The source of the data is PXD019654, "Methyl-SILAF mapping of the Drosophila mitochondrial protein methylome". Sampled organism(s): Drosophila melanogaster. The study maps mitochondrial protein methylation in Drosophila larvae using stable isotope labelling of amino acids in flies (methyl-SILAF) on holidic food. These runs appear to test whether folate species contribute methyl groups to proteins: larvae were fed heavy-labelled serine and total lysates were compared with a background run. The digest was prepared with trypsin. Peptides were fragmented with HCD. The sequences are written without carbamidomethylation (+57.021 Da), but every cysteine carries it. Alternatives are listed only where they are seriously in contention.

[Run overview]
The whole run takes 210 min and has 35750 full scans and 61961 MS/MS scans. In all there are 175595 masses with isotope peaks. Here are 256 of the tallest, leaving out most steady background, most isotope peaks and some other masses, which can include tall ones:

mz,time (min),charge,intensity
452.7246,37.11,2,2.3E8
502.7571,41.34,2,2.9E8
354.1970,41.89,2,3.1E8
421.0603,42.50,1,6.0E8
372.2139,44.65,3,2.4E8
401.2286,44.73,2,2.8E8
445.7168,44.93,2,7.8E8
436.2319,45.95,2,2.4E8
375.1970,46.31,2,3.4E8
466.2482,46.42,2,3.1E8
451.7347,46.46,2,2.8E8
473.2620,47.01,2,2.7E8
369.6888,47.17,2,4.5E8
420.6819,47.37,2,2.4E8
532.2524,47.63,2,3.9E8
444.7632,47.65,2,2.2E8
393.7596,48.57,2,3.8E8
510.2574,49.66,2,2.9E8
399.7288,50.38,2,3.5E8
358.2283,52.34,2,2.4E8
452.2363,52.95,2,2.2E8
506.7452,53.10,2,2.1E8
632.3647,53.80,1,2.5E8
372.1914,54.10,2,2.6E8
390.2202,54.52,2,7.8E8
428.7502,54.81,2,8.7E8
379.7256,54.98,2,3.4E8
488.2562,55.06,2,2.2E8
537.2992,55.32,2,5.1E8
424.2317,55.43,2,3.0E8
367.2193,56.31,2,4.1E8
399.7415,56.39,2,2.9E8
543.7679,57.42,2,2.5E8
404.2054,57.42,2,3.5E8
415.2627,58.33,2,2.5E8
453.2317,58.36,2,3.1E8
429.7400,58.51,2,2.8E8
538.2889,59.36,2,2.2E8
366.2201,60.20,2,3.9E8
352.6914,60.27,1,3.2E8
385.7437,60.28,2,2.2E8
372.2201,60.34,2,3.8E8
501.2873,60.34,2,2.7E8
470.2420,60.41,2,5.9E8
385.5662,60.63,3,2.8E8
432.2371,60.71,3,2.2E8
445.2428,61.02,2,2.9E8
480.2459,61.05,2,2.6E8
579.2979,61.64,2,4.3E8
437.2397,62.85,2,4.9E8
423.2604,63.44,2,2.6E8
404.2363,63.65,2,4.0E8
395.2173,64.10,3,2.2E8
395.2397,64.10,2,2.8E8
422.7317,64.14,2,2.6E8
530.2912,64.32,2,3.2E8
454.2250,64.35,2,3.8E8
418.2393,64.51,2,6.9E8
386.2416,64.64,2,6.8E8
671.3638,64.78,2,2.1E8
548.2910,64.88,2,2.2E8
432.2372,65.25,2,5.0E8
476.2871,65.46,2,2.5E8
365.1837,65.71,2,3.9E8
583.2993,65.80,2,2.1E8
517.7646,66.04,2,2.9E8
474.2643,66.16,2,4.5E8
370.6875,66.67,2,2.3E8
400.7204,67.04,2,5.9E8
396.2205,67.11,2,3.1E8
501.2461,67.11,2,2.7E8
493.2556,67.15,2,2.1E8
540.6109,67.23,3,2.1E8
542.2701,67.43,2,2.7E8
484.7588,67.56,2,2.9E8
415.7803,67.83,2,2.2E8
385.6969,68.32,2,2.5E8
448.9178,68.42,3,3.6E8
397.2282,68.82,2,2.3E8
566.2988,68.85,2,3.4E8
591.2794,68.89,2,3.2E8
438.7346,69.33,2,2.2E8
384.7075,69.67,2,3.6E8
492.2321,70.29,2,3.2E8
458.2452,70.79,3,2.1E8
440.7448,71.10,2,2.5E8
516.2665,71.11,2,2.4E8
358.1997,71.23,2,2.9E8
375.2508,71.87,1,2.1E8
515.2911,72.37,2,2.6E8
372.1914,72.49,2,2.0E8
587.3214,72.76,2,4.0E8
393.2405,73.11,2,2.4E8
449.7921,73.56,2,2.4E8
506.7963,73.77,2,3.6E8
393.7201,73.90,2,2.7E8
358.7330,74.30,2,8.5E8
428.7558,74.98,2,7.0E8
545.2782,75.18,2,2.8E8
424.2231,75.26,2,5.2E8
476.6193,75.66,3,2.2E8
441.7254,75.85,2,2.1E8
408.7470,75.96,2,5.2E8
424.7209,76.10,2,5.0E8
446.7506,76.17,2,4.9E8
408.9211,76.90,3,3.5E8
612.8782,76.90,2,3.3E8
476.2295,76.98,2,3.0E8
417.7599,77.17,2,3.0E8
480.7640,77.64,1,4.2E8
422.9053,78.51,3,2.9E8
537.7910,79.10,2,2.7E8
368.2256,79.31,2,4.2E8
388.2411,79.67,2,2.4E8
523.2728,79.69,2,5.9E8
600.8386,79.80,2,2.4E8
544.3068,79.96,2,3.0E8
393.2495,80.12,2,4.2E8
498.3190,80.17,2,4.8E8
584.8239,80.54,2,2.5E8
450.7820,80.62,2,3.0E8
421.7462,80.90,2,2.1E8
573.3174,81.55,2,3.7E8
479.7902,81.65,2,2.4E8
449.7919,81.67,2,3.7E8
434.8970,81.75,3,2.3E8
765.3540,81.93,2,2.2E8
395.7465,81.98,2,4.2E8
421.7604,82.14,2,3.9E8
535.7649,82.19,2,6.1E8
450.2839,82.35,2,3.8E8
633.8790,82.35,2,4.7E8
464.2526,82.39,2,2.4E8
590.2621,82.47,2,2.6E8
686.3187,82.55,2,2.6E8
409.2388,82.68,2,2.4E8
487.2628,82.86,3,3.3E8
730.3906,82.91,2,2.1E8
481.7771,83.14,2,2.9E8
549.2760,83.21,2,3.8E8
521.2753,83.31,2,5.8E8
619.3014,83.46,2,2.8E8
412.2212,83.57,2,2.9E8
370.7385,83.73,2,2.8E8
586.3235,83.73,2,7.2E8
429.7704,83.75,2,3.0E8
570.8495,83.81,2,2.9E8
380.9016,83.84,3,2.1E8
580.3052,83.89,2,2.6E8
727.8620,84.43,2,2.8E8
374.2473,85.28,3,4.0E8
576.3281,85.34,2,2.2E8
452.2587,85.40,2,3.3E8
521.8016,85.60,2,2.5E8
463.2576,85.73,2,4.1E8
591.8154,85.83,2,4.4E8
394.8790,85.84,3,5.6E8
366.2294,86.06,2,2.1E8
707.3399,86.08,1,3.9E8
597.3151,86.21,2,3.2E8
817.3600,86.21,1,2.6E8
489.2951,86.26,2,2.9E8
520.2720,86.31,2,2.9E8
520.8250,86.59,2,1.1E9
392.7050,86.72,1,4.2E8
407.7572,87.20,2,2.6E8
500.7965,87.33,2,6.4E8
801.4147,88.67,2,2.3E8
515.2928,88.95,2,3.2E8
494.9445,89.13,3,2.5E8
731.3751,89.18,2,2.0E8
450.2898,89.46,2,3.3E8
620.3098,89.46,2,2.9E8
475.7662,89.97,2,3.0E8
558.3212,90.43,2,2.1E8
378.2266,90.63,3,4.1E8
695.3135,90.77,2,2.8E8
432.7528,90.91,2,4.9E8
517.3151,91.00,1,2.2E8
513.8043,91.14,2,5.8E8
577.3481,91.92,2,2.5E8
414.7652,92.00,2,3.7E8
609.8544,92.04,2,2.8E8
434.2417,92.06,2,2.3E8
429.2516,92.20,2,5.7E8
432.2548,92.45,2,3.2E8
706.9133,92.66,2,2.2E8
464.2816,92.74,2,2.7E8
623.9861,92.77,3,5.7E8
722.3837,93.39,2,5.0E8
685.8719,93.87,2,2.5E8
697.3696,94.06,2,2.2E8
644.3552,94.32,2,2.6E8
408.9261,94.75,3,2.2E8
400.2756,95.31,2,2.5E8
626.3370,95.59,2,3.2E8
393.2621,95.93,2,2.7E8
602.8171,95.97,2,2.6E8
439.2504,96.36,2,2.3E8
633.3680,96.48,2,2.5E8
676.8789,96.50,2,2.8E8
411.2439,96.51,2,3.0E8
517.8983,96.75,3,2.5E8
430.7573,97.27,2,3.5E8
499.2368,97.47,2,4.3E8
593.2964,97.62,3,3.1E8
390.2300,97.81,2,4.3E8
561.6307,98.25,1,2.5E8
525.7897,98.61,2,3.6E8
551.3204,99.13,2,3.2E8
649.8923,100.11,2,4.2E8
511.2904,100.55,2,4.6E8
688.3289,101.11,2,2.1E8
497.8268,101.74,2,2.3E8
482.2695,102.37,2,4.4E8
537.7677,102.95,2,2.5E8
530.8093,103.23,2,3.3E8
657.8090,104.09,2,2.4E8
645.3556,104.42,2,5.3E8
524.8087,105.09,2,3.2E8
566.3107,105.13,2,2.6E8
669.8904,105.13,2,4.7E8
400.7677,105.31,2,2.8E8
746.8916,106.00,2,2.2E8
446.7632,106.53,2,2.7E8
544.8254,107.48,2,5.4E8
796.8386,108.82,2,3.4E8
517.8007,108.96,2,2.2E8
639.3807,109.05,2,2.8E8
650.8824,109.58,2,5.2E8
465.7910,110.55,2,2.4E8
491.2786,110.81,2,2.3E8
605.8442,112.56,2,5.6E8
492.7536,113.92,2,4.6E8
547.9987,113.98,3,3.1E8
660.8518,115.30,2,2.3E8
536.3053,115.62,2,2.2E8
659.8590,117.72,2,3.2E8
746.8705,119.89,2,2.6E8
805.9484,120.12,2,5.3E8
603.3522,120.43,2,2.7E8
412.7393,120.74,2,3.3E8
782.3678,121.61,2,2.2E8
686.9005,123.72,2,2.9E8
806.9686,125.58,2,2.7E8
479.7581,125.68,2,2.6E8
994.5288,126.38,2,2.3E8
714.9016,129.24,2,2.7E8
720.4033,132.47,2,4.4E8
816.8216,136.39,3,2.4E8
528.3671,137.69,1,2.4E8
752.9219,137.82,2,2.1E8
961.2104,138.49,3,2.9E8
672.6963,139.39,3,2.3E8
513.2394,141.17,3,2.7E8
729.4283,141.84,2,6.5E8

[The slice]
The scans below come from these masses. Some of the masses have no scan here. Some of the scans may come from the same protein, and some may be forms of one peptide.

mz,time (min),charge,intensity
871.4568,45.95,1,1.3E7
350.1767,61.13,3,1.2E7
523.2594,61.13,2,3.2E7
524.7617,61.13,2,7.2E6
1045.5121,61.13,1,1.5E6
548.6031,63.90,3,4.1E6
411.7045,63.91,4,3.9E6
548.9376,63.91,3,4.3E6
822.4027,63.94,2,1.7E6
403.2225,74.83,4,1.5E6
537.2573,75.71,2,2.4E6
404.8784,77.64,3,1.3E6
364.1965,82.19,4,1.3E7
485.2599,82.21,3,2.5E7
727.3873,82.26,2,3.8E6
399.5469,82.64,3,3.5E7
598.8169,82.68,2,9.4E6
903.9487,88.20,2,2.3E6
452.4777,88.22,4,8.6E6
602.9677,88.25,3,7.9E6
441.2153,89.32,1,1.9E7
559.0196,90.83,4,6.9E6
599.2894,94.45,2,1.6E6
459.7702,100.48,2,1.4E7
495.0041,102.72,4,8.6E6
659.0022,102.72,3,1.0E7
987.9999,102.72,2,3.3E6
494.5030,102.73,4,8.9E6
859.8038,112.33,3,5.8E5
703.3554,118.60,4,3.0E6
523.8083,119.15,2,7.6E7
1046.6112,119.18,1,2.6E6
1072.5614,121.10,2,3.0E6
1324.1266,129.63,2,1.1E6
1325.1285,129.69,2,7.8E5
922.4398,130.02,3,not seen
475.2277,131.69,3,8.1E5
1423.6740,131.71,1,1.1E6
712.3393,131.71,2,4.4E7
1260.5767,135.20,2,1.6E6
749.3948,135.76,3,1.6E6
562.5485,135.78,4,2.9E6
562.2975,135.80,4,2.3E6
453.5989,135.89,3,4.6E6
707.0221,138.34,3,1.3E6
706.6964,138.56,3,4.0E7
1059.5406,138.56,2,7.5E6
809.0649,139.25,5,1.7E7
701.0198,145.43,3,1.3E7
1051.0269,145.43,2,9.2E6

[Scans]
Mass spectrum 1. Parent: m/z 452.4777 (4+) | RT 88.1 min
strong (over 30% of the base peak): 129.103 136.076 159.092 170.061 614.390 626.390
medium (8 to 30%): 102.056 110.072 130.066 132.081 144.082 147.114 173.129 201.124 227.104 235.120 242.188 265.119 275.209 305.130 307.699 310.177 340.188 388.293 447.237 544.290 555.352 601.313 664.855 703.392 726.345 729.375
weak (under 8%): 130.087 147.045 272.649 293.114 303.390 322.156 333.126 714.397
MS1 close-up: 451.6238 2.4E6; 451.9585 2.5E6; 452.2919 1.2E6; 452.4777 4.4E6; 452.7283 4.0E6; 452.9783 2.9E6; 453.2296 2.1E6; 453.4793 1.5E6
Ions assigned: y_1 147.114, y_2 310.177, y_3 447.237, y_4 544.290, y_4^2 272.649, y_5 601.313, y_6 714.397, y_11^2 664.855, y_12^2 729.375, y_1-H2O 129.103, y_1-NH3 130.087, a_2 322.156, imm. E 102.056, imm. H 110.072, imm. Y 136.076, imm. W 159.092
Hits:
- WYETVREELGPHYK | 0.99

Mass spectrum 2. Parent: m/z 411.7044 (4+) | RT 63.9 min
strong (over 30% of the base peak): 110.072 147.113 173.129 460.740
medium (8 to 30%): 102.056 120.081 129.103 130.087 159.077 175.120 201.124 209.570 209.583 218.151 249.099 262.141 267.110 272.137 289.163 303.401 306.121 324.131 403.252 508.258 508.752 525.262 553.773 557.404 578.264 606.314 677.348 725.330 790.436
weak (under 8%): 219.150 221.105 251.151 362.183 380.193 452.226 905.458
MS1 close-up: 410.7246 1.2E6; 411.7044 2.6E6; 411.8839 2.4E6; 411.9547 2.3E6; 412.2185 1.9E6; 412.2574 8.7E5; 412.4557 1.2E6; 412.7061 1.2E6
Ions assigned: y_1 175.120, y_2 289.163, y_7^2 460.740, y_8^2 525.262, y_9^2 553.773, b_3 324.131, y_2-NH3 272.137, y_7-NH3^2 452.226, b_3-H2O 306.121, a_2 159.077, EHL-H2O internal 362.183, EHL internal 380.193, imm. E 102.056, imm. H 110.072, imm. F 120.081
Hits:
- GEHLTGEFRDNVNR | 0.90
Probably mixed in: SLQDLASKEDK (3+), giving y_1 147.113, b_2 201.124, y_2 262.141, y_5 606.314, y_6 677.348, y_7 790.436, y_8 905.458

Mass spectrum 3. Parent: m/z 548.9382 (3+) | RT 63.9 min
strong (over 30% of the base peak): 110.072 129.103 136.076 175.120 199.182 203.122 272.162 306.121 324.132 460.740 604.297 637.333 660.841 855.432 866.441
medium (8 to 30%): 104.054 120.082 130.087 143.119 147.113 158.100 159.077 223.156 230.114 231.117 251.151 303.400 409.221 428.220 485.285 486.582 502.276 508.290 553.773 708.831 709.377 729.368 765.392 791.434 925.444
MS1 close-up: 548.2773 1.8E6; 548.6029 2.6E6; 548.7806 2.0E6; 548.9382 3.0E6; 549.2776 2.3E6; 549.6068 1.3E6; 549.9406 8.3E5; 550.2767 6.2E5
Ions assigned: y_1 175.120, y_4 502.276, y_7^2 460.740, y_9^2 553.773, y_10^2 604.297, y_11^2 660.841, y_12^2 729.368, y_12^3 486.582, b_3 324.132, b_3-H2O 306.121, a_2 159.077, HL-CO internal 223.156, HL internal 251.151, LTG internal 272.162, HLTG internal 409.221, imm. H 110.072, imm. F 120.082
Hits:
- GEHLTGEFRDNVNR picked at isotope +1 | 0.99

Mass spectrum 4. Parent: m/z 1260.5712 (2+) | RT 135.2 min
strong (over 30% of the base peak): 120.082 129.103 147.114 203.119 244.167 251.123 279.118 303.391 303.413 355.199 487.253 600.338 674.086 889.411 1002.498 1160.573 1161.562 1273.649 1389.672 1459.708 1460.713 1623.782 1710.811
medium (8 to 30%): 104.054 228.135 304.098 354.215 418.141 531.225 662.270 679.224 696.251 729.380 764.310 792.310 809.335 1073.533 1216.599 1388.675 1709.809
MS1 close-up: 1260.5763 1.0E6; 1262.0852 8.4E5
Ions assigned: y_1 147.114, y_2 244.167, y_4 487.253, y_5 600.338, y_6 729.380, y_7 889.411, y_8 1002.498, y_9 1073.533, y_10 1160.573, y_11 1273.649, y_12 1388.675, y_13 1459.708, y_15 1709.809, b_2 279.118, b_6 696.251, b_7 809.335, y_1-H2O 129.103, y_3-H2O 354.215, y_3-NH3 355.199, b_6-NH3 679.224, b_7-NH3 792.310, a_2 251.123, NI internal 228.135, MGD internal 304.098, MGDN internal 418.141, imm. M 104.054, imm. F 120.082, y_12 13C 1389.672, y_13 13C 1460.713, y_15 13C 1710.811
Hits:
- FMMGDNISYADLSAICEIDQPK picked at isotope +2 | 0.98

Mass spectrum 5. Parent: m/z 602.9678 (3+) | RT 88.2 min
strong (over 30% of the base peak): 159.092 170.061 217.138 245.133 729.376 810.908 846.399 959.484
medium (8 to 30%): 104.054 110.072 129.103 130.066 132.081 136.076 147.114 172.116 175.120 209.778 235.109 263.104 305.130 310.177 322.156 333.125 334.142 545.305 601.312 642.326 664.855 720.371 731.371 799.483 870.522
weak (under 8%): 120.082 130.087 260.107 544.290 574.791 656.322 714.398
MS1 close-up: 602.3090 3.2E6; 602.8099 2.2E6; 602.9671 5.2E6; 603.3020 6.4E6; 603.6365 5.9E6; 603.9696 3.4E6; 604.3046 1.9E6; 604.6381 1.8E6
Same neutral mass as scan 1, in a different charge state and at about the same time. The peaks in common include that scan's y_1, y_2, y_4, y_5, y_6, y_11^2 and y_12^2.
Ions assigned: y_1 147.114, y_2 310.177, y_4 544.290, y_5 601.312, y_6 714.398, y_11^2 664.855, y_12^2 729.376, y_13^2 810.908, y_1-H2O 129.103, y_1-NH3 130.087, y_12-H2O^2 720.371, a_2 322.156, imm. H 110.072, imm. Y 136.076, imm. W 159.092
Hits:
- WYETVREELGPHYK | 0.99
Probably mixed in: MILDGEIQER (2+), giving y_1 175.120, b_2 245.133, y_4 545.305, y_6 731.371, y_7 846.399, y_8 959.484

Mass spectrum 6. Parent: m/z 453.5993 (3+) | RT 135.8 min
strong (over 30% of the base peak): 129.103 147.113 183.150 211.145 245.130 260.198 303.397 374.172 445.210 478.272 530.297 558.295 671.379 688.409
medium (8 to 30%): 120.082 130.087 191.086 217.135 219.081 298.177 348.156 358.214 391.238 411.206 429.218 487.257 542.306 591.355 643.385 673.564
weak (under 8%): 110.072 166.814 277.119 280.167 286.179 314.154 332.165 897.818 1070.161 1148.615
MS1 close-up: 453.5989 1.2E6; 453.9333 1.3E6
Ions assigned: y_1 147.113, y_2 260.198, y_3 391.238, y_4 478.272, y_5 591.355, y_6 688.409, b_2 211.145, b_3 358.214, b_4 487.257, b_5 558.295, b_6 671.379, y_1-H2O 129.103, y_1-NH3 130.087, a_2 183.150, a_5 530.297, a_6 643.385, SM-CO internal 191.086, PF-CO internal 217.135, SM internal 219.081, PF internal 245.130, FE internal 277.119, PIS-H2O internal 280.167, PIS internal 298.177, ISM-H2O internal 314.154, ISM internal 332.165, FEA internal 348.156, PFE internal 374.172, PISM internal 429.218, PFEA internal 445.210, PISML internal 542.306, imm. F 120.082
Hits:
- IPFEAIPISMLK | 0.99

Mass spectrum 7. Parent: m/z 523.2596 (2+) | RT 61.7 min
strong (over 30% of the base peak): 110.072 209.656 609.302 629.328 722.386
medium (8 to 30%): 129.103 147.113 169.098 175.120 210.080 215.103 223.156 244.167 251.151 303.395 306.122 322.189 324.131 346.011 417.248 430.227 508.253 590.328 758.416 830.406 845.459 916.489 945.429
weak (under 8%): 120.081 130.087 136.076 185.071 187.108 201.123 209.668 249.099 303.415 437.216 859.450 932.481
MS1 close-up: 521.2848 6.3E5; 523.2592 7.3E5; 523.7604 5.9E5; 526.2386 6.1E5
Ions assigned: y_1 175.120, y_2 322.189, y_4 508.253, y_5 609.302, y_6 722.386, y_7 859.450, y_7^2 430.227, b_3 324.131, b_4 437.216, b_3-H2O 306.122, imm. H 110.072, imm. F 120.081
Hits:
- GEHLTGEFR | 0.99

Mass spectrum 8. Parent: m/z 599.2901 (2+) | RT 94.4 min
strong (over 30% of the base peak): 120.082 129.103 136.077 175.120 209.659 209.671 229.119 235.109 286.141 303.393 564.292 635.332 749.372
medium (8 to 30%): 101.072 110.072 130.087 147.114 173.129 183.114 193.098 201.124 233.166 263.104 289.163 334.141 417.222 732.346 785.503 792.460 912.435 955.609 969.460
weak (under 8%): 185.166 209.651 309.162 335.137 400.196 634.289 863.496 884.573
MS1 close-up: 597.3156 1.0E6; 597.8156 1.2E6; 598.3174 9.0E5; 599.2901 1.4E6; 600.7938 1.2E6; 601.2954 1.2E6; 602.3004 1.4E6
Ions assigned: y_1 175.120, y_2 289.163, y_3 417.222, y_4 564.292, y_5 635.332, y_6 749.372, y_7 912.435, y_8 969.460, b_2 229.119, b_3 286.141, b_6 634.289, y_3-NH3 400.196, y_6-NH3 732.346, a_2 201.124, GYN internal 335.137, imm. Q 101.072, imm. F 120.082, imm. Y 136.077
Hits:
- [Formyl]-SIGYNAFQNR | 0.80
- S[Formyl]IGYNAFQNR | 0.05
These differ only in where the modification sits.

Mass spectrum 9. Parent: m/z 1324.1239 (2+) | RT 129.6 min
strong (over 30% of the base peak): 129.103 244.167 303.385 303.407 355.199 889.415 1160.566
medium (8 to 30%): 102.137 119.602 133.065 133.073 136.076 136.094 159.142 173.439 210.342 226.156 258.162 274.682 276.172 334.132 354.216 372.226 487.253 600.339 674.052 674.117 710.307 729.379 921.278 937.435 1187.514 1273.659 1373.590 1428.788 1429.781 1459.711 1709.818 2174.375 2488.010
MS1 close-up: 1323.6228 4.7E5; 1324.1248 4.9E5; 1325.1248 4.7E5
Ions assigned: y_2 244.167, y_3 372.226, y_4 487.253, y_5 600.339, y_6 729.379, y_7 889.415, y_10 1160.566, y_11 1273.659, y_13 1459.711, y_15 1709.818, b_2 276.172, b_6 710.307, b_8 937.435, b_10 1187.514, b_12 1373.590, y_1-H2O 129.103, y_2-H2O 226.156, y_3-H2O 354.216, y_3-NH3 355.199, b_2-H2O 258.162, imm. Y 136.076
Hits:
- KFMMGDNISYADLSAICEIDQPK picked at isotope +1 | 0.99

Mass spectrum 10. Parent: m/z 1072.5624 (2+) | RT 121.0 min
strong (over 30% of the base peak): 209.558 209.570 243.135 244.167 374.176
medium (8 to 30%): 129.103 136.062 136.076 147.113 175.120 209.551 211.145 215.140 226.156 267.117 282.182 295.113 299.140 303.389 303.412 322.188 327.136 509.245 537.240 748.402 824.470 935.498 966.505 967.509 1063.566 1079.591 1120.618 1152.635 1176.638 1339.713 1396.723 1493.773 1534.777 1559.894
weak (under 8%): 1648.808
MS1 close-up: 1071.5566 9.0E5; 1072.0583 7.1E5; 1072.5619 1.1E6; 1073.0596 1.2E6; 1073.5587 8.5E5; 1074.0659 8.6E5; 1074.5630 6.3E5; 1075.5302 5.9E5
Ions assigned: y_1 175.120, y_2 322.188, y_8 935.498, y_10 1176.638, y_11 1339.713, y_12 1396.723, y_14 1648.808, b_2 211.145, b_3 282.182, b_7 748.402, parent-H2O^2 1063.566, imm. Y 136.076
Hits:
- LPAITDHGYQLSENVAIFR | 0.99

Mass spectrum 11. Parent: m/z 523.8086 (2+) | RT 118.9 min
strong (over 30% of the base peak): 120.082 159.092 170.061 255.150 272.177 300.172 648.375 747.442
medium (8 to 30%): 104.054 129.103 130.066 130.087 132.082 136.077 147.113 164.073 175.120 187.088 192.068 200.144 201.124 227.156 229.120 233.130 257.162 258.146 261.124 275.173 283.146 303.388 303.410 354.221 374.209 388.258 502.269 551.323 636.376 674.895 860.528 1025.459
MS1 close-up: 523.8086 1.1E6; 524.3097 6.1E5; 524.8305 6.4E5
Ions assigned: y_1 147.113, y_2 275.173, y_3 388.258, y_4 551.323, y_5 648.375, y_6 747.442, y_7 860.528, b_2 300.172, y_1-H2O 129.103, y_1-NH3 130.087, y_2-H2O 257.162, y_2-NH3 258.146, a_2 272.177, PY-CO internal 233.130, PY internal 261.124, PYL internal 374.209, PYLQ internal 502.269, imm. Y 136.077, imm. W 159.092
Hits:
- WLVPYLQK | 0.99

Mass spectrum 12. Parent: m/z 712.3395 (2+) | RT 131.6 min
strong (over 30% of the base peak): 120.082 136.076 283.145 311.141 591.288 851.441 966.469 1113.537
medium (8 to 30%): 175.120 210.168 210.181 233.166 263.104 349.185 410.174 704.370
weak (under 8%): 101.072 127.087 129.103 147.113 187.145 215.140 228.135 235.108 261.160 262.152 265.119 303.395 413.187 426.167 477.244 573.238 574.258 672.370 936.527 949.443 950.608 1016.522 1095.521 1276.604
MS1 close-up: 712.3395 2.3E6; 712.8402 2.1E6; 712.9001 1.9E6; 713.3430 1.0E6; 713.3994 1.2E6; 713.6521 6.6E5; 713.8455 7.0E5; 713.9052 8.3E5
Ions assigned: y_1 175.120, y_2 262.152, y_3 349.185, y_4 477.244, y_5 591.288, y_6 704.370, y_7 851.441, y_8 966.469, y_9 1113.537, y_10 1276.604, b_2 311.141, b_4 573.238, y_5-NH3 574.258, y_8-NH3 949.443, y_9-H2O 1095.521, a_2 283.145, LN internal 228.135, FL-CO internal 233.166, FD-CO internal 235.108, FL internal 261.160, FD internal 263.104, FDF internal 410.174, YFD internal 426.167, imm. Q 101.072, imm. F 120.082, imm. Y 136.076
Hits:
- FYFDFLNQSSR | 0.99

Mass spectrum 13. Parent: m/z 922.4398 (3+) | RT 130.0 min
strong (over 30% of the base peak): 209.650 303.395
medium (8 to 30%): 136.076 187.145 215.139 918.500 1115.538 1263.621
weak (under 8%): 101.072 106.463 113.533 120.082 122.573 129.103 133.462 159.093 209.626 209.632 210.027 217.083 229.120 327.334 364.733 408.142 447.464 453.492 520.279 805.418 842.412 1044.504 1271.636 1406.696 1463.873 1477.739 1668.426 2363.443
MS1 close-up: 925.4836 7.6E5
Ions assigned: y_6 842.412, y_8 1044.504, y_9 1115.538, y_11 1271.636, b_2 229.120, y_1-H2O 129.103, imm. Q 101.072, imm. F 120.082, imm. Y 136.076, imm. W 159.093
Hits:
- IDEYLAWQQTNMGVATTEYFQQK picked at isotope +1 | 0.55

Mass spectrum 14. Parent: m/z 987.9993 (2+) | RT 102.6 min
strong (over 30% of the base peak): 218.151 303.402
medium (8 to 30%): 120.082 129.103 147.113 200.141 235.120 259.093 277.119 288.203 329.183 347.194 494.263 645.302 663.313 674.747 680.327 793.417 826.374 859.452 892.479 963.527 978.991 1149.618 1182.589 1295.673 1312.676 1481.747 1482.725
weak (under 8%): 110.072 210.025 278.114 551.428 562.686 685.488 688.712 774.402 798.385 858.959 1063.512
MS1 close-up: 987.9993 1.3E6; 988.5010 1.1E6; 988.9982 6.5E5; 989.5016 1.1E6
Ions assigned: y_1 147.113, y_2 218.151, y_3 347.194, y_4 494.263, y_6 680.327, y_7 793.417, y_8 892.479, y_10 1149.618, y_11 1312.676, y_15^2 858.959, b_2 259.093, b_6 663.313, b_7 826.374, b_10 1182.589, b_11 1295.673, b_13 1481.747, y_1-H2O 129.103, y_2-H2O 200.141, y_3-H2O 329.183, b_6-H2O 645.302, a_7 798.385, parent-H2O^2 978.991, PH internal 235.120, EF internal 277.119, imm. H 110.072, imm. F 120.082
Hits:
- EELGPHYKEVLGEFEAK | 0.99

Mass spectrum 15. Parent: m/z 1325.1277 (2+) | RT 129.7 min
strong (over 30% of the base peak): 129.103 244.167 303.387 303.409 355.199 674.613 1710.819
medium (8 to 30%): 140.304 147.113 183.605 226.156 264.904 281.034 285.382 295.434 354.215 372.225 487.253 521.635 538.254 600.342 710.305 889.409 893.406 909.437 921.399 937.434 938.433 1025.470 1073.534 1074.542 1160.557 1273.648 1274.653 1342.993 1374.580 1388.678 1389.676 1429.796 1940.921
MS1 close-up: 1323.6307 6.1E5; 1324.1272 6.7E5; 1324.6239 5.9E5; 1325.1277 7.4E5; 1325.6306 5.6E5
Ions assigned: y_1 147.113, y_2 244.167, y_3 372.225, y_4 487.253, y_5 600.342, y_7 889.409, y_9 1073.534, y_10 1160.557, y_11 1273.648, y_12 1388.678, b_4 538.254, b_6 710.305, b_8 937.434, y_1-H2O 129.103, y_2-H2O 226.156, y_3-H2O 354.215, y_3-NH3 355.199, a_8 909.437, b_8 13C 938.433, y_9 13C 1074.542, y_11 13C 1274.653, y_12 13C 1389.676
Hits:
- KFMMGDNISYADLSAICEIDQPK picked at isotope +3 | 0.95

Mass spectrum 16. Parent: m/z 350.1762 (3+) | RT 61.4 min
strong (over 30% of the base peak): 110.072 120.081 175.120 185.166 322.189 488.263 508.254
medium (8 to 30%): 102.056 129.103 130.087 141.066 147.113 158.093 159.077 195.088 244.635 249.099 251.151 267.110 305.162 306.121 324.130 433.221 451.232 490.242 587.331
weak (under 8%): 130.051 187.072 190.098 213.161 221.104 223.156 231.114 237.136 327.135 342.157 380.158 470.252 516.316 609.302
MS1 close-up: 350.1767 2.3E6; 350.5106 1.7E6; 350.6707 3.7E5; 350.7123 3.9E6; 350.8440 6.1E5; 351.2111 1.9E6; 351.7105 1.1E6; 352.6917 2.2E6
Ions assigned: y_1 175.120, y_2 322.189, y_3 451.232, y_4 508.254, y_5 609.302, b_2 187.072, b_3 324.130, y_1-NH3 158.093, y_2-NH3 305.162, y_3-H2O 433.221, y_4-H2O 490.242, b_3-H2O 306.121, a_2 159.077, HL-CO internal 223.156, EH-H2O internal 249.099, HL internal 251.151, EH internal 267.110, imm. E 102.056, imm. H 110.072, imm. F 120.081
Hits:
- GEHLTGEFR picked at isotope +3 | 0.90

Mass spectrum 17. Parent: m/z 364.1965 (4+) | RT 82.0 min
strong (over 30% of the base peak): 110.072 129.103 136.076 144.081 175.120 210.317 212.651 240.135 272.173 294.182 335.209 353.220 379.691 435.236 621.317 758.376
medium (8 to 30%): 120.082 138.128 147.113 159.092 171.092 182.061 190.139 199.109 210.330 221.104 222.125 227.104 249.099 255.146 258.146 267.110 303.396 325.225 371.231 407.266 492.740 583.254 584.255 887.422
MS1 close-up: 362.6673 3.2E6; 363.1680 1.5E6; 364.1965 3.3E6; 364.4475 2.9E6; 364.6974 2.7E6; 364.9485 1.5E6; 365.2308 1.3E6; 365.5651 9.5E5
Ions assigned: y_1 175.120, y_2 272.173, y_3 435.236, y_4 621.317, y_5 758.376, y_5^2 379.691, y_6 887.422, y_7^2 492.740, b_2 258.146, b_3 371.231, y_2-NH3 255.146, b_2-H2O 240.135, b_3-H2O 353.220, PE-CO internal 199.109, PE internal 227.104, EH-H2O internal 249.099, EH internal 267.110, imm. H 110.072, imm. Y 136.076, imm. W 159.092
Hits:
- EKLVPEHWYPR | 0.99

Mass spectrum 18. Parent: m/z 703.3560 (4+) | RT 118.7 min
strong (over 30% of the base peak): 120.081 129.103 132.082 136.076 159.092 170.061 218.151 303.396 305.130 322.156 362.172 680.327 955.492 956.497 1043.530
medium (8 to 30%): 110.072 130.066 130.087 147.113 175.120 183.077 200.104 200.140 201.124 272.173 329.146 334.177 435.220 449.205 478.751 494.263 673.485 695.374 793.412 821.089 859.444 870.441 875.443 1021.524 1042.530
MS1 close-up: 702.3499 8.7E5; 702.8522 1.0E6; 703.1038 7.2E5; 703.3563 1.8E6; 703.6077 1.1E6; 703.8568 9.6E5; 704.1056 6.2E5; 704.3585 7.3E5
Ions assigned: y_1 147.113, y_2 218.151, y_4 494.263, y_6 680.327, y_7 793.412, y_9 1021.524, y_1-H2O 129.103, y_1-NH3 130.087, y_2-H2O 200.140, y_2-NH3 201.124, a_2 322.156, imm. H 110.072, imm. F 120.081, imm. Y 136.076, imm. W 159.092
Hits:
- WYETVREELGPHYKEVLGEFEAK picked at isotope +1 | 0.90

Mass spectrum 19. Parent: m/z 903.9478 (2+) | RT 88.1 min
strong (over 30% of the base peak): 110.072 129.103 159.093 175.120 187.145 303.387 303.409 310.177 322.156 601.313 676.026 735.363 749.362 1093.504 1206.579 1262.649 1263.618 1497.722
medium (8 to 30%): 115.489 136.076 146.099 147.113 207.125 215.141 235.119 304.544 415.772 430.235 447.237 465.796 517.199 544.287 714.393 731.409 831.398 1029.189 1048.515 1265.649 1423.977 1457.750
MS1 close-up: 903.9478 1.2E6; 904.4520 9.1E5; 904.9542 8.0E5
The same neutral mass as scan 5, at another charge and at about the same time. The peaks in common include that scan's y_1, y_2, y_4, y_5 and y_6.
Ions assigned: y_1 147.113, y_2 310.177, y_3 447.237, y_4 544.287, y_5 601.313, y_6 714.393, y_12 1457.750, b_8 1093.504, b_9 1206.579, b_10 1263.618, b_12 1497.722, b_12^2 749.362, y_1-H2O 129.103, a_2 322.156, PH-CO internal 207.125, PH internal 235.119, imm. H 110.072, imm. Y 136.076, imm. W 159.093
Hits:
- WYETVREELGPHYK | 0.99

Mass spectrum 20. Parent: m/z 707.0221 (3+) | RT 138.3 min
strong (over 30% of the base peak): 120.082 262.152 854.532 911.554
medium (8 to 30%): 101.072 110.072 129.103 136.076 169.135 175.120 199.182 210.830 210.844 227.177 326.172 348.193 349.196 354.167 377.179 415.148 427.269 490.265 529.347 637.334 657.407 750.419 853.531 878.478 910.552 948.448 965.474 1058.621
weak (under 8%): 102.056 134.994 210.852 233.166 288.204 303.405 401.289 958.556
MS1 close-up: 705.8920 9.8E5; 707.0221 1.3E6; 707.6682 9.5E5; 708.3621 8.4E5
Ions assigned: y_1 175.120, y_2 262.152, y_3 377.179, y_4 490.265, y_5 637.334, y_6 750.419, y_7 878.478, b_8 965.474, b_3-NH3 354.167, b_8-NH3 948.448, a_1 101.072, imm. E 102.056, imm. H 110.072, imm. F 120.082
Hits:
- QLEHTLNEFEQLFLN[Deamidated]SR | 0.99

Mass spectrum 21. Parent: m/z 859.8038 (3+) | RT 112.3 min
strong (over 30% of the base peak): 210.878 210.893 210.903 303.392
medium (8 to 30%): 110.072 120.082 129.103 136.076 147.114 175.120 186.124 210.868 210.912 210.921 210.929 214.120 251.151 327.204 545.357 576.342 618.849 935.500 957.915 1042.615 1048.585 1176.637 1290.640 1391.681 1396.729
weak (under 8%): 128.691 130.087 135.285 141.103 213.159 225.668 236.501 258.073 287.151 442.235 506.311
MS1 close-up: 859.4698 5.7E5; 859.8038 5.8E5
Ions assigned: y_1 175.120, y_4 506.311, y_8 935.500, y_9 1048.585, y_10 1176.637, y_12 1396.729, b_4 545.357, b_9 1042.615, b_11^2 618.849, b_2-NH3 287.151, imm. H 110.072, imm. F 120.082, imm. Y 136.076
Hits:
- FRKLPAITDHGYQLSENVAIFR picked at isotope +2 | 0.90

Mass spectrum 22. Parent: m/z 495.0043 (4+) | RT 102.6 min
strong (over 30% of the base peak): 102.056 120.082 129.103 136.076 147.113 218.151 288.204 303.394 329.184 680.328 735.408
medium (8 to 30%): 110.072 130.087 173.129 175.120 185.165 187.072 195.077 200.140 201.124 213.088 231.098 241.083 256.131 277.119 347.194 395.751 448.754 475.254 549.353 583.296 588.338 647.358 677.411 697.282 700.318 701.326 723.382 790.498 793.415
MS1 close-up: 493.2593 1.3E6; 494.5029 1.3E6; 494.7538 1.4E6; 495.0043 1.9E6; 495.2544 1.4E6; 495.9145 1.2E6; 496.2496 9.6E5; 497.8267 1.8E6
Ions assigned: y_1 147.113, y_2 218.151, y_3 347.194, y_6 680.328, y_7 793.415, y_1-H2O 129.103, y_1-NH3 130.087, y_2-H2O 200.140, y_2-NH3 201.124, y_3-H2O 329.184, b_2-H2O 241.083, a_1 102.056, a_2 231.098, GE internal 187.072, EF internal 277.119, imm. H 110.072, imm. F 120.082, imm. Y 136.076
Hits:
- EELGPHYKEVLGEFEAK picked at isotope +2 | 0.90

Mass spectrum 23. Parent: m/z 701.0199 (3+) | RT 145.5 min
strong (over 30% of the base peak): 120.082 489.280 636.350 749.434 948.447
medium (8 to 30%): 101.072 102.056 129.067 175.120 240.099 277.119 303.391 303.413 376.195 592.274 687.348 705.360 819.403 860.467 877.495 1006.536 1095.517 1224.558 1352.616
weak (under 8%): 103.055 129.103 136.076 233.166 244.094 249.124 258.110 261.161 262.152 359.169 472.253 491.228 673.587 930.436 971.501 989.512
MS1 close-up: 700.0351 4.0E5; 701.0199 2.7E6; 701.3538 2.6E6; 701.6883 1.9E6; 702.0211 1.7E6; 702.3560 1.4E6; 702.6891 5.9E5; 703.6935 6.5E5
Ions assigned: y_1 175.120, y_2 262.152, y_3 376.195, y_4 489.280, y_5 636.350, y_6 749.434, y_7 877.495, y_8 1006.536, b_4 491.228, b_5 592.274, b_6 705.360, b_7 819.403, b_8 948.447, b_9 1095.517, b_10 1224.558, b_11 1352.616, y_3-NH3 359.169, y_4-NH3 472.253, y_7-NH3 860.467, y_8-NH3 989.512, b_6-H2O 687.348, b_8-H2O 930.436, LF-CO internal 233.166, EQ-H2O internal 240.099, NE internal 244.094, EF-CO internal 249.124, EQ internal 258.110, LF internal 261.161, EF internal 277.119, imm. Q 101.072, imm. E 102.056, imm. F 120.082
Hits:
- [Gln->pyro-Glu]-QLEHTLNEFEQLFLNSR | 0.99

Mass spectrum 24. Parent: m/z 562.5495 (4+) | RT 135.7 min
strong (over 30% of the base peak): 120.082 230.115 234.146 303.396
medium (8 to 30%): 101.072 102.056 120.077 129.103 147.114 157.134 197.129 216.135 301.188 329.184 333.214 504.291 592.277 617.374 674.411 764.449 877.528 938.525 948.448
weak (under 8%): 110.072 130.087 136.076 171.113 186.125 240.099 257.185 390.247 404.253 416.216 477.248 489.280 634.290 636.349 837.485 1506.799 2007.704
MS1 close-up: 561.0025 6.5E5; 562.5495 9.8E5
Ions assigned: y_1 147.114, y_3 390.247, y_4 504.291, y_5 617.374, y_6 764.449, y_7 877.528, y_1-H2O 129.103, y_1-NH3 130.087, b_5-NH3 592.277, b_8-NH3 948.448, a_1 101.072, TLN internal 329.184, imm. E 102.056, imm. H 110.072, imm. F 120.082
Hits:
- QLEHTLNEFEQLFLNSRK picked at isotope +1 | 0.90

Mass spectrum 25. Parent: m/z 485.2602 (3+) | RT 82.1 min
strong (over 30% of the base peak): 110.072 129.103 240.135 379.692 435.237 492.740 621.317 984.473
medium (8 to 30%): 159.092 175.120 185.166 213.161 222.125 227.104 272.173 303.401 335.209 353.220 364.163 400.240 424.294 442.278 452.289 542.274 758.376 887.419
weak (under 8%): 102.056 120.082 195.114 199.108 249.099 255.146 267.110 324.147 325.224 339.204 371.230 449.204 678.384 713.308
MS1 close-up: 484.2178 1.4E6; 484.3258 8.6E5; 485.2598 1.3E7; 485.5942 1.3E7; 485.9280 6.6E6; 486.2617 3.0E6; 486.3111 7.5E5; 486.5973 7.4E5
The same neutral mass as scan 17, at another charge and at about the same time. Recurring here: scan 17's y_1, y_2, y_3, y_4, y_5, y_5^2, y_6 and y_7^2.
Ions assigned: y_1 175.120, y_2 272.173, y_3 435.237, y_4 621.317, y_5 758.376, y_5^2 379.692, y_6 887.419, y_7 984.473, y_7^2 492.740, y_8^2 542.274, b_3 371.230, y_2-NH3 255.146, b_2-H2O 240.135, b_3-H2O 353.220, b_4-H2O 452.289, b_6-H2O 678.384, a_1 102.056, LV-CO internal 185.166, PE-CO internal 199.108, LV internal 213.161, PE internal 227.104, EH-H2O internal 249.099, EH internal 267.110, HW internal 324.147, PEH internal 364.163, PEHWY internal 713.308, imm. H 110.072, imm. W 159.092
Hits:
- EKLVPEHWYPR | 0.99

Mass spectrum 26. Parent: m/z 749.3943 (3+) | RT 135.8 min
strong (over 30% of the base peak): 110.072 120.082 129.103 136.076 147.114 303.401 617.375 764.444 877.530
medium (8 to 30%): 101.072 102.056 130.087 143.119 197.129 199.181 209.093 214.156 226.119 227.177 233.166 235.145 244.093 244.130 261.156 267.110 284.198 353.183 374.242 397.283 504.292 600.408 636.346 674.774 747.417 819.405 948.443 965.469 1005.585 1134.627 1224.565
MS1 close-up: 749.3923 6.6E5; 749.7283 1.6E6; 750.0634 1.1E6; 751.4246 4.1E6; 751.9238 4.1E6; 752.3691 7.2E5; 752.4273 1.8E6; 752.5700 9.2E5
Compared with scan 20, the neutral mass is about 127.12 Da heavier. Shared peaks include scan 20's b_8. Moved by the same mass: that scan's y_3 to 504.292 (y_4 here), y_4 to 617.375 (y_5 here), y_5 to 764.444 (y_6 here), y_6 to 877.530 (y_7 here), y_7 to 1005.585 (y_8 here).
Ions assigned: y_1 147.114, y_4 504.292, y_5 617.375, y_6 764.444, y_7 877.530, y_8 1005.585, y_9 1134.627, b_8 965.469, y_1-H2O 129.103, y_1-NH3 130.087, y_6-NH3 747.417, b_3-H2O 353.183, b_7-NH3 819.405, b_8-NH3 948.443, b_10-NH3 1224.565, a_1 101.072, a_2 214.156, NE internal 244.093, EH internal 267.110, LFL internal 374.242, imm. E 102.056, imm. H 110.072, imm. F 120.082
Hits:
- QLEHTLNEFEQLFLNSRK | 0.90

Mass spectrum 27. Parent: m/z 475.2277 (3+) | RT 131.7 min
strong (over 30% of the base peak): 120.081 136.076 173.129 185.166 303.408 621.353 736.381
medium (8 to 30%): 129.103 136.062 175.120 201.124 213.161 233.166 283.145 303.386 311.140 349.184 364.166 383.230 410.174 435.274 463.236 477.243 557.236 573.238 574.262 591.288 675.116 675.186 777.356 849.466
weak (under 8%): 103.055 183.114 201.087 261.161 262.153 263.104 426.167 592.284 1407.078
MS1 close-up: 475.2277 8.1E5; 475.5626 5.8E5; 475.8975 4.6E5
Same neutral mass as scan 12, in a different charge state and at about the same time. Recurring here: that scan's b_2, b_4, y_1, y_2, y_3, y_4 and y_5.
Ions assigned: y_1 175.120, y_2 262.153, y_3 349.184, y_4 477.243, y_5 591.288, b_2 311.140, b_4 573.238, y_5-NH3 574.262, a_2 283.145, FDF internal 410.174, YFD internal 426.167, imm. F 120.081, imm. Y 136.076
Hits:
- FYFDFLNQSSR | 0.99
Probably mixed in: VLDWIFR (2+), giving b_2 213.161, y_3 435.274, y_4 621.353, y_5 736.381, y_6 849.466

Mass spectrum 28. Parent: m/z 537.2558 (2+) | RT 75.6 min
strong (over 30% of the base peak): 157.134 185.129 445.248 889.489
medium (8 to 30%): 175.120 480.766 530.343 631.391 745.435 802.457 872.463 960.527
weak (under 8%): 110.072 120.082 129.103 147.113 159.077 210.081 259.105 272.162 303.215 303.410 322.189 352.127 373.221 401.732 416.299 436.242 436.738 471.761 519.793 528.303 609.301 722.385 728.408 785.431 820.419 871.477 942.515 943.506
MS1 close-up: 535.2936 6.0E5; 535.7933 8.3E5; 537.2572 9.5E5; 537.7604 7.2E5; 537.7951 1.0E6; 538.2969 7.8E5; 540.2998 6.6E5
Ions assigned: y_1 175.120, y_2 322.189, y_5 609.301, y_6 722.385, b_3 352.127, imm. H 110.072, imm. F 120.082
Hits:
- [Formyl]-GEHLTGEFR | 0.25

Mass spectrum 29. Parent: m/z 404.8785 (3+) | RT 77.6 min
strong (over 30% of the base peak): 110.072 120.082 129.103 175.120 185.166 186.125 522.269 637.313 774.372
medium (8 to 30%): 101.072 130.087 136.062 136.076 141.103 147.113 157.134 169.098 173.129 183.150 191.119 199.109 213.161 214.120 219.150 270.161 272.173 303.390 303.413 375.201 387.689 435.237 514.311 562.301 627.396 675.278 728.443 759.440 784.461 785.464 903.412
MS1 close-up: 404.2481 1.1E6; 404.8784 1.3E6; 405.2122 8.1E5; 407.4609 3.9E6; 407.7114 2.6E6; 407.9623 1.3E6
Compared with scan 17, this peptide measures about 241.14 Da lighter. Recurring here: that scan's y_1, y_2 and y_3.
Ions assigned: y_1 175.120, y_2 272.173, y_3 435.237, y_4 637.313, y_5 774.372, y_5^2 387.689, y_6 903.412, b_2 213.161, a_2 185.166, imm. H 110.072, imm. Y 136.076
Hits:
- LVPEHW[Oxidation]YPR | 0.75

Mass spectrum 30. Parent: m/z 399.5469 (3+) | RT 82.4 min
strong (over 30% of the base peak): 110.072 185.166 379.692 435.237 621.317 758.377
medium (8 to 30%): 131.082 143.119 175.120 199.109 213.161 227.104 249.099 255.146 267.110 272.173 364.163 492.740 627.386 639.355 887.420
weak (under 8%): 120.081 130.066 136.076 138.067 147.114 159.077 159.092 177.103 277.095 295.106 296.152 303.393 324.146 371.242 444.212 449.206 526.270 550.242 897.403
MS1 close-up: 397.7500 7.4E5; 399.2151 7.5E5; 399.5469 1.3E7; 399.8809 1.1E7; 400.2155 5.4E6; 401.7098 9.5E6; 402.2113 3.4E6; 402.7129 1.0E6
Against scan 17, the neutral mass is about 257.14 Da lighter. Recurring here: that scan's y_1, y_2, y_3, y_4, y_5, y_5^2, y_6 and y_7^2.
Ions assigned: y_1 175.120, y_2 272.173, y_3 435.237, y_4 621.317, y_5 758.377, y_5^2 379.692, y_6 887.420, y_6^2 444.212, y_7^2 492.740, b_2 213.161, y_2-NH3 255.146, a_2 185.166, PE-CO internal 199.109, PE internal 227.104, EH-H2O internal 249.099, EH internal 267.110, HW-CO internal 296.152, HW internal 324.146, PEH internal 364.163, PEHW internal 550.242, imm. H 110.072, imm. Y 136.076, imm. W 159.092
Hits:
- LVPEHWYPR | 0.99

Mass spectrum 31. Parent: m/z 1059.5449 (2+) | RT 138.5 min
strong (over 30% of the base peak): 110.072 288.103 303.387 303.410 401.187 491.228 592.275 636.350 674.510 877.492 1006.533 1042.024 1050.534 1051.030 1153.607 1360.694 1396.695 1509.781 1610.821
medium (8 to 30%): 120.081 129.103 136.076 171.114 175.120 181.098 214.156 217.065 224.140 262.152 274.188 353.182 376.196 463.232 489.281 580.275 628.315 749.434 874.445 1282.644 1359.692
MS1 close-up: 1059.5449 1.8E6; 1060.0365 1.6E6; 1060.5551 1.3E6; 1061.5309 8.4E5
Compared with scan 20, this peptide measures about 0.97 Da lighter. Shared peaks include that scan's y_1 and y_2. Moved by the same mass: that scan's y_5 to 636.350, y_6 to 749.434, y_7 to 877.492.
Ions assigned: y_1 175.120, y_2 262.152, y_3 376.196, y_4 489.281, y_5 636.350, y_6 749.434, y_7 877.492, y_8 1006.533, y_9 1153.607, y_10 1282.644, y_11 1396.695, y_12 1509.781, y_13 1610.821, y_14^2 874.445, b_2-H2O 224.140, b_3-H2O 353.182, b_4-NH3 491.228, b_5-NH3 592.275, a_2 214.156, parent-H2O^2 1050.534, parent-NH3^2 1051.030, imm. H 110.072, imm. F 120.081
Hits:
- QLEHTLNEFEQLFLNSR | 0.99

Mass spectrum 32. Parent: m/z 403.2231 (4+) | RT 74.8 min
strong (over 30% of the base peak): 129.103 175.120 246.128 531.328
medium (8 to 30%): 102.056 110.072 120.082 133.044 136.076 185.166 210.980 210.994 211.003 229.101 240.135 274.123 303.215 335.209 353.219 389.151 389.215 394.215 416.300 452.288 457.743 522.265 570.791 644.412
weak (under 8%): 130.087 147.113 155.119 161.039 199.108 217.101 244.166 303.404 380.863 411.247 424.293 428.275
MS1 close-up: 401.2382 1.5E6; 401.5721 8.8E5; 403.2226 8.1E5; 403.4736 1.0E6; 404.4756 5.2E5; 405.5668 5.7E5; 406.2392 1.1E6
Relative to scan 25, the neutral mass is about 156.10 Da heavier. The peaks in common include scan 25's y_1. Shifted by that mass, divided by the ion's charge: that scan's y_2 to 428.275 (y_3 here), y_5^2 to 457.743 (y_6^2 here), y_7^2 to 570.791 (y_8^2 here).
Ions assigned: y_1 175.120, y_3 428.275, y_5^2 389.215, y_6^2 457.743, y_7^2 522.265, y_8^2 570.791, y_8^3 380.863, y_3-NH3 411.247, b_2-H2O 240.135, b_3-H2O 353.219, b_4-H2O 452.288, a_1 102.056, imm. H 110.072, imm. Y 136.076
Hits:
- EKLVPEHWYPRR | 0.99

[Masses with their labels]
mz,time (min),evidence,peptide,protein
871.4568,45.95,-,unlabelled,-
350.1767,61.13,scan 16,GEHLTGEFR picked at isotope +3,GstT4
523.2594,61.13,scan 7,GEHLTGEFR,GstT4
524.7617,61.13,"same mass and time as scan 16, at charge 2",GEHLTGEFR picked at isotope +3,GstT4
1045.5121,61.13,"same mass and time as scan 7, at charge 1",GEHLTGEFR,GstT4
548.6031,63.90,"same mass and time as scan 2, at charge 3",GEHLTGEFRDNVNR,GstT4
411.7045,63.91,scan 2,GEHLTGEFRDNVNR,GstT4
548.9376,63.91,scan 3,GEHLTGEFRDNVNR picked at isotope +1,GstT4
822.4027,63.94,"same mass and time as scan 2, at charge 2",GEHLTGEFRDNVNR,GstT4
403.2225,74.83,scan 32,EKLVPEHWYPRR,GstT4
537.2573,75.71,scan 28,[Formyl]-GEHLTGEFR (only a guess),"GstT4, if the peptide is right"
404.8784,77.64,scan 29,LVPEHW[Oxidation]YPR (uncertain),"GstT4, if the peptide is right"
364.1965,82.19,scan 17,EKLVPEHWYPR,GstT4
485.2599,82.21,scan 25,EKLVPEHWYPR,GstT4
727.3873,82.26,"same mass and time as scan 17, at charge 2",EKLVPEHWYPR,GstT4
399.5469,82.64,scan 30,LVPEHWYPR,GstT4
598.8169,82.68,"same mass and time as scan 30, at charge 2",LVPEHWYPR,GstT4
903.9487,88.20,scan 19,WYETVREELGPHYK,GstT4
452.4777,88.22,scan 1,WYETVREELGPHYK,GstT4
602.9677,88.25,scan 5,WYETVREELGPHYK,GstT4
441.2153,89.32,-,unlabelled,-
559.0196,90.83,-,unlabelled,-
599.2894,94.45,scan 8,[Formyl]-SIGYNAFQNR (site uncertain),GstT4
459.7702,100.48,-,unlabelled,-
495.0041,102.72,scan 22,EELGPHYKEVLGEFEAK picked at isotope +2,GstT4
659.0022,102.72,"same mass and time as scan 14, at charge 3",EELGPHYKEVLGEFEAK,GstT4
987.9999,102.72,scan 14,EELGPHYKEVLGEFEAK,GstT4
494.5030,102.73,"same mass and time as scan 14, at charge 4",EELGPHYKEVLGEFEAK,GstT4
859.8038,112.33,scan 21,FRKLPAITDHGYQLSENVAIFR picked at isotope +2,GstT4
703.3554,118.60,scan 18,WYETVREELGPHYKEVLGEFEAK picked at isotope +1,GstT4
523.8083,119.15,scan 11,WLVPYLQK,GstT4
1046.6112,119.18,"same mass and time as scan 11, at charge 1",WLVPYLQK,GstT4
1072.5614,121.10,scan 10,LPAITDHGYQLSENVAIFR,GstT4
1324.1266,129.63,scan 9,KFMMGDNISYADLSAICEIDQPK picked at isotope +1,GstT4
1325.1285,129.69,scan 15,KFMMGDNISYADLSAICEIDQPK picked at isotope +3,GstT4
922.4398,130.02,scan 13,IDEYLAWQQTNMGVATTEYFQQK picked at isotope +1 (uncertain),"GstT4, if the peptide is right"
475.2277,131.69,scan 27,FYFDFLNQSSR,GstT4
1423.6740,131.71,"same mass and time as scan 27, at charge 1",FYFDFLNQSSR,GstT4
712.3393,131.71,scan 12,FYFDFLNQSSR,GstT4
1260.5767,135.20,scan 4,FMMGDNISYADLSAICEIDQPK picked at isotope +2,GstT4
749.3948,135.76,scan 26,QLEHTLNEFEQLFLNSRK,GstT4
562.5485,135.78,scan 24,QLEHTLNEFEQLFLNSRK picked at isotope +1,GstT4
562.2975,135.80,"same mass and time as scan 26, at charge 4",QLEHTLNEFEQLFLNSRK,GstT4
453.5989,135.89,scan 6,IPFEAIPISMLK,GstT4
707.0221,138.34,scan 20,QLEHTLNEFEQLFLN[Deamidated]SR,GstT4
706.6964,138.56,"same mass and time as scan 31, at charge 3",QLEHTLNEFEQLFLNSR,GstT4
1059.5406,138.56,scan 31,QLEHTLNEFEQLFLNSR,GstT4
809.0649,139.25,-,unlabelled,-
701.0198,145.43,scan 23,[Gln->pyro-Glu]-QLEHTLNEFEQLFLNSR,GstT4
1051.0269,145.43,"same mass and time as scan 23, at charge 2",[Gln->pyro-Glu]-QLEHTLNEFEQLFLNSR,GstT4

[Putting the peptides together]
- Scans 1, 2, 3, 4, 5, 6, 7, 8, 9, 10, 11, 12, 14, 15, 16, 17, 18, 19, 20, 21, 22, 23, 24, 25, 26, 27, 30, 31 and 32: 18 peptides of GH16740p (GstT4, Q8MRM0). These scans cover residues 7-17, 28-75, 80-91, 121-128, 142-191 and 197-219 of its 237 residues. Scans 13, 28 and 29 may belong here too.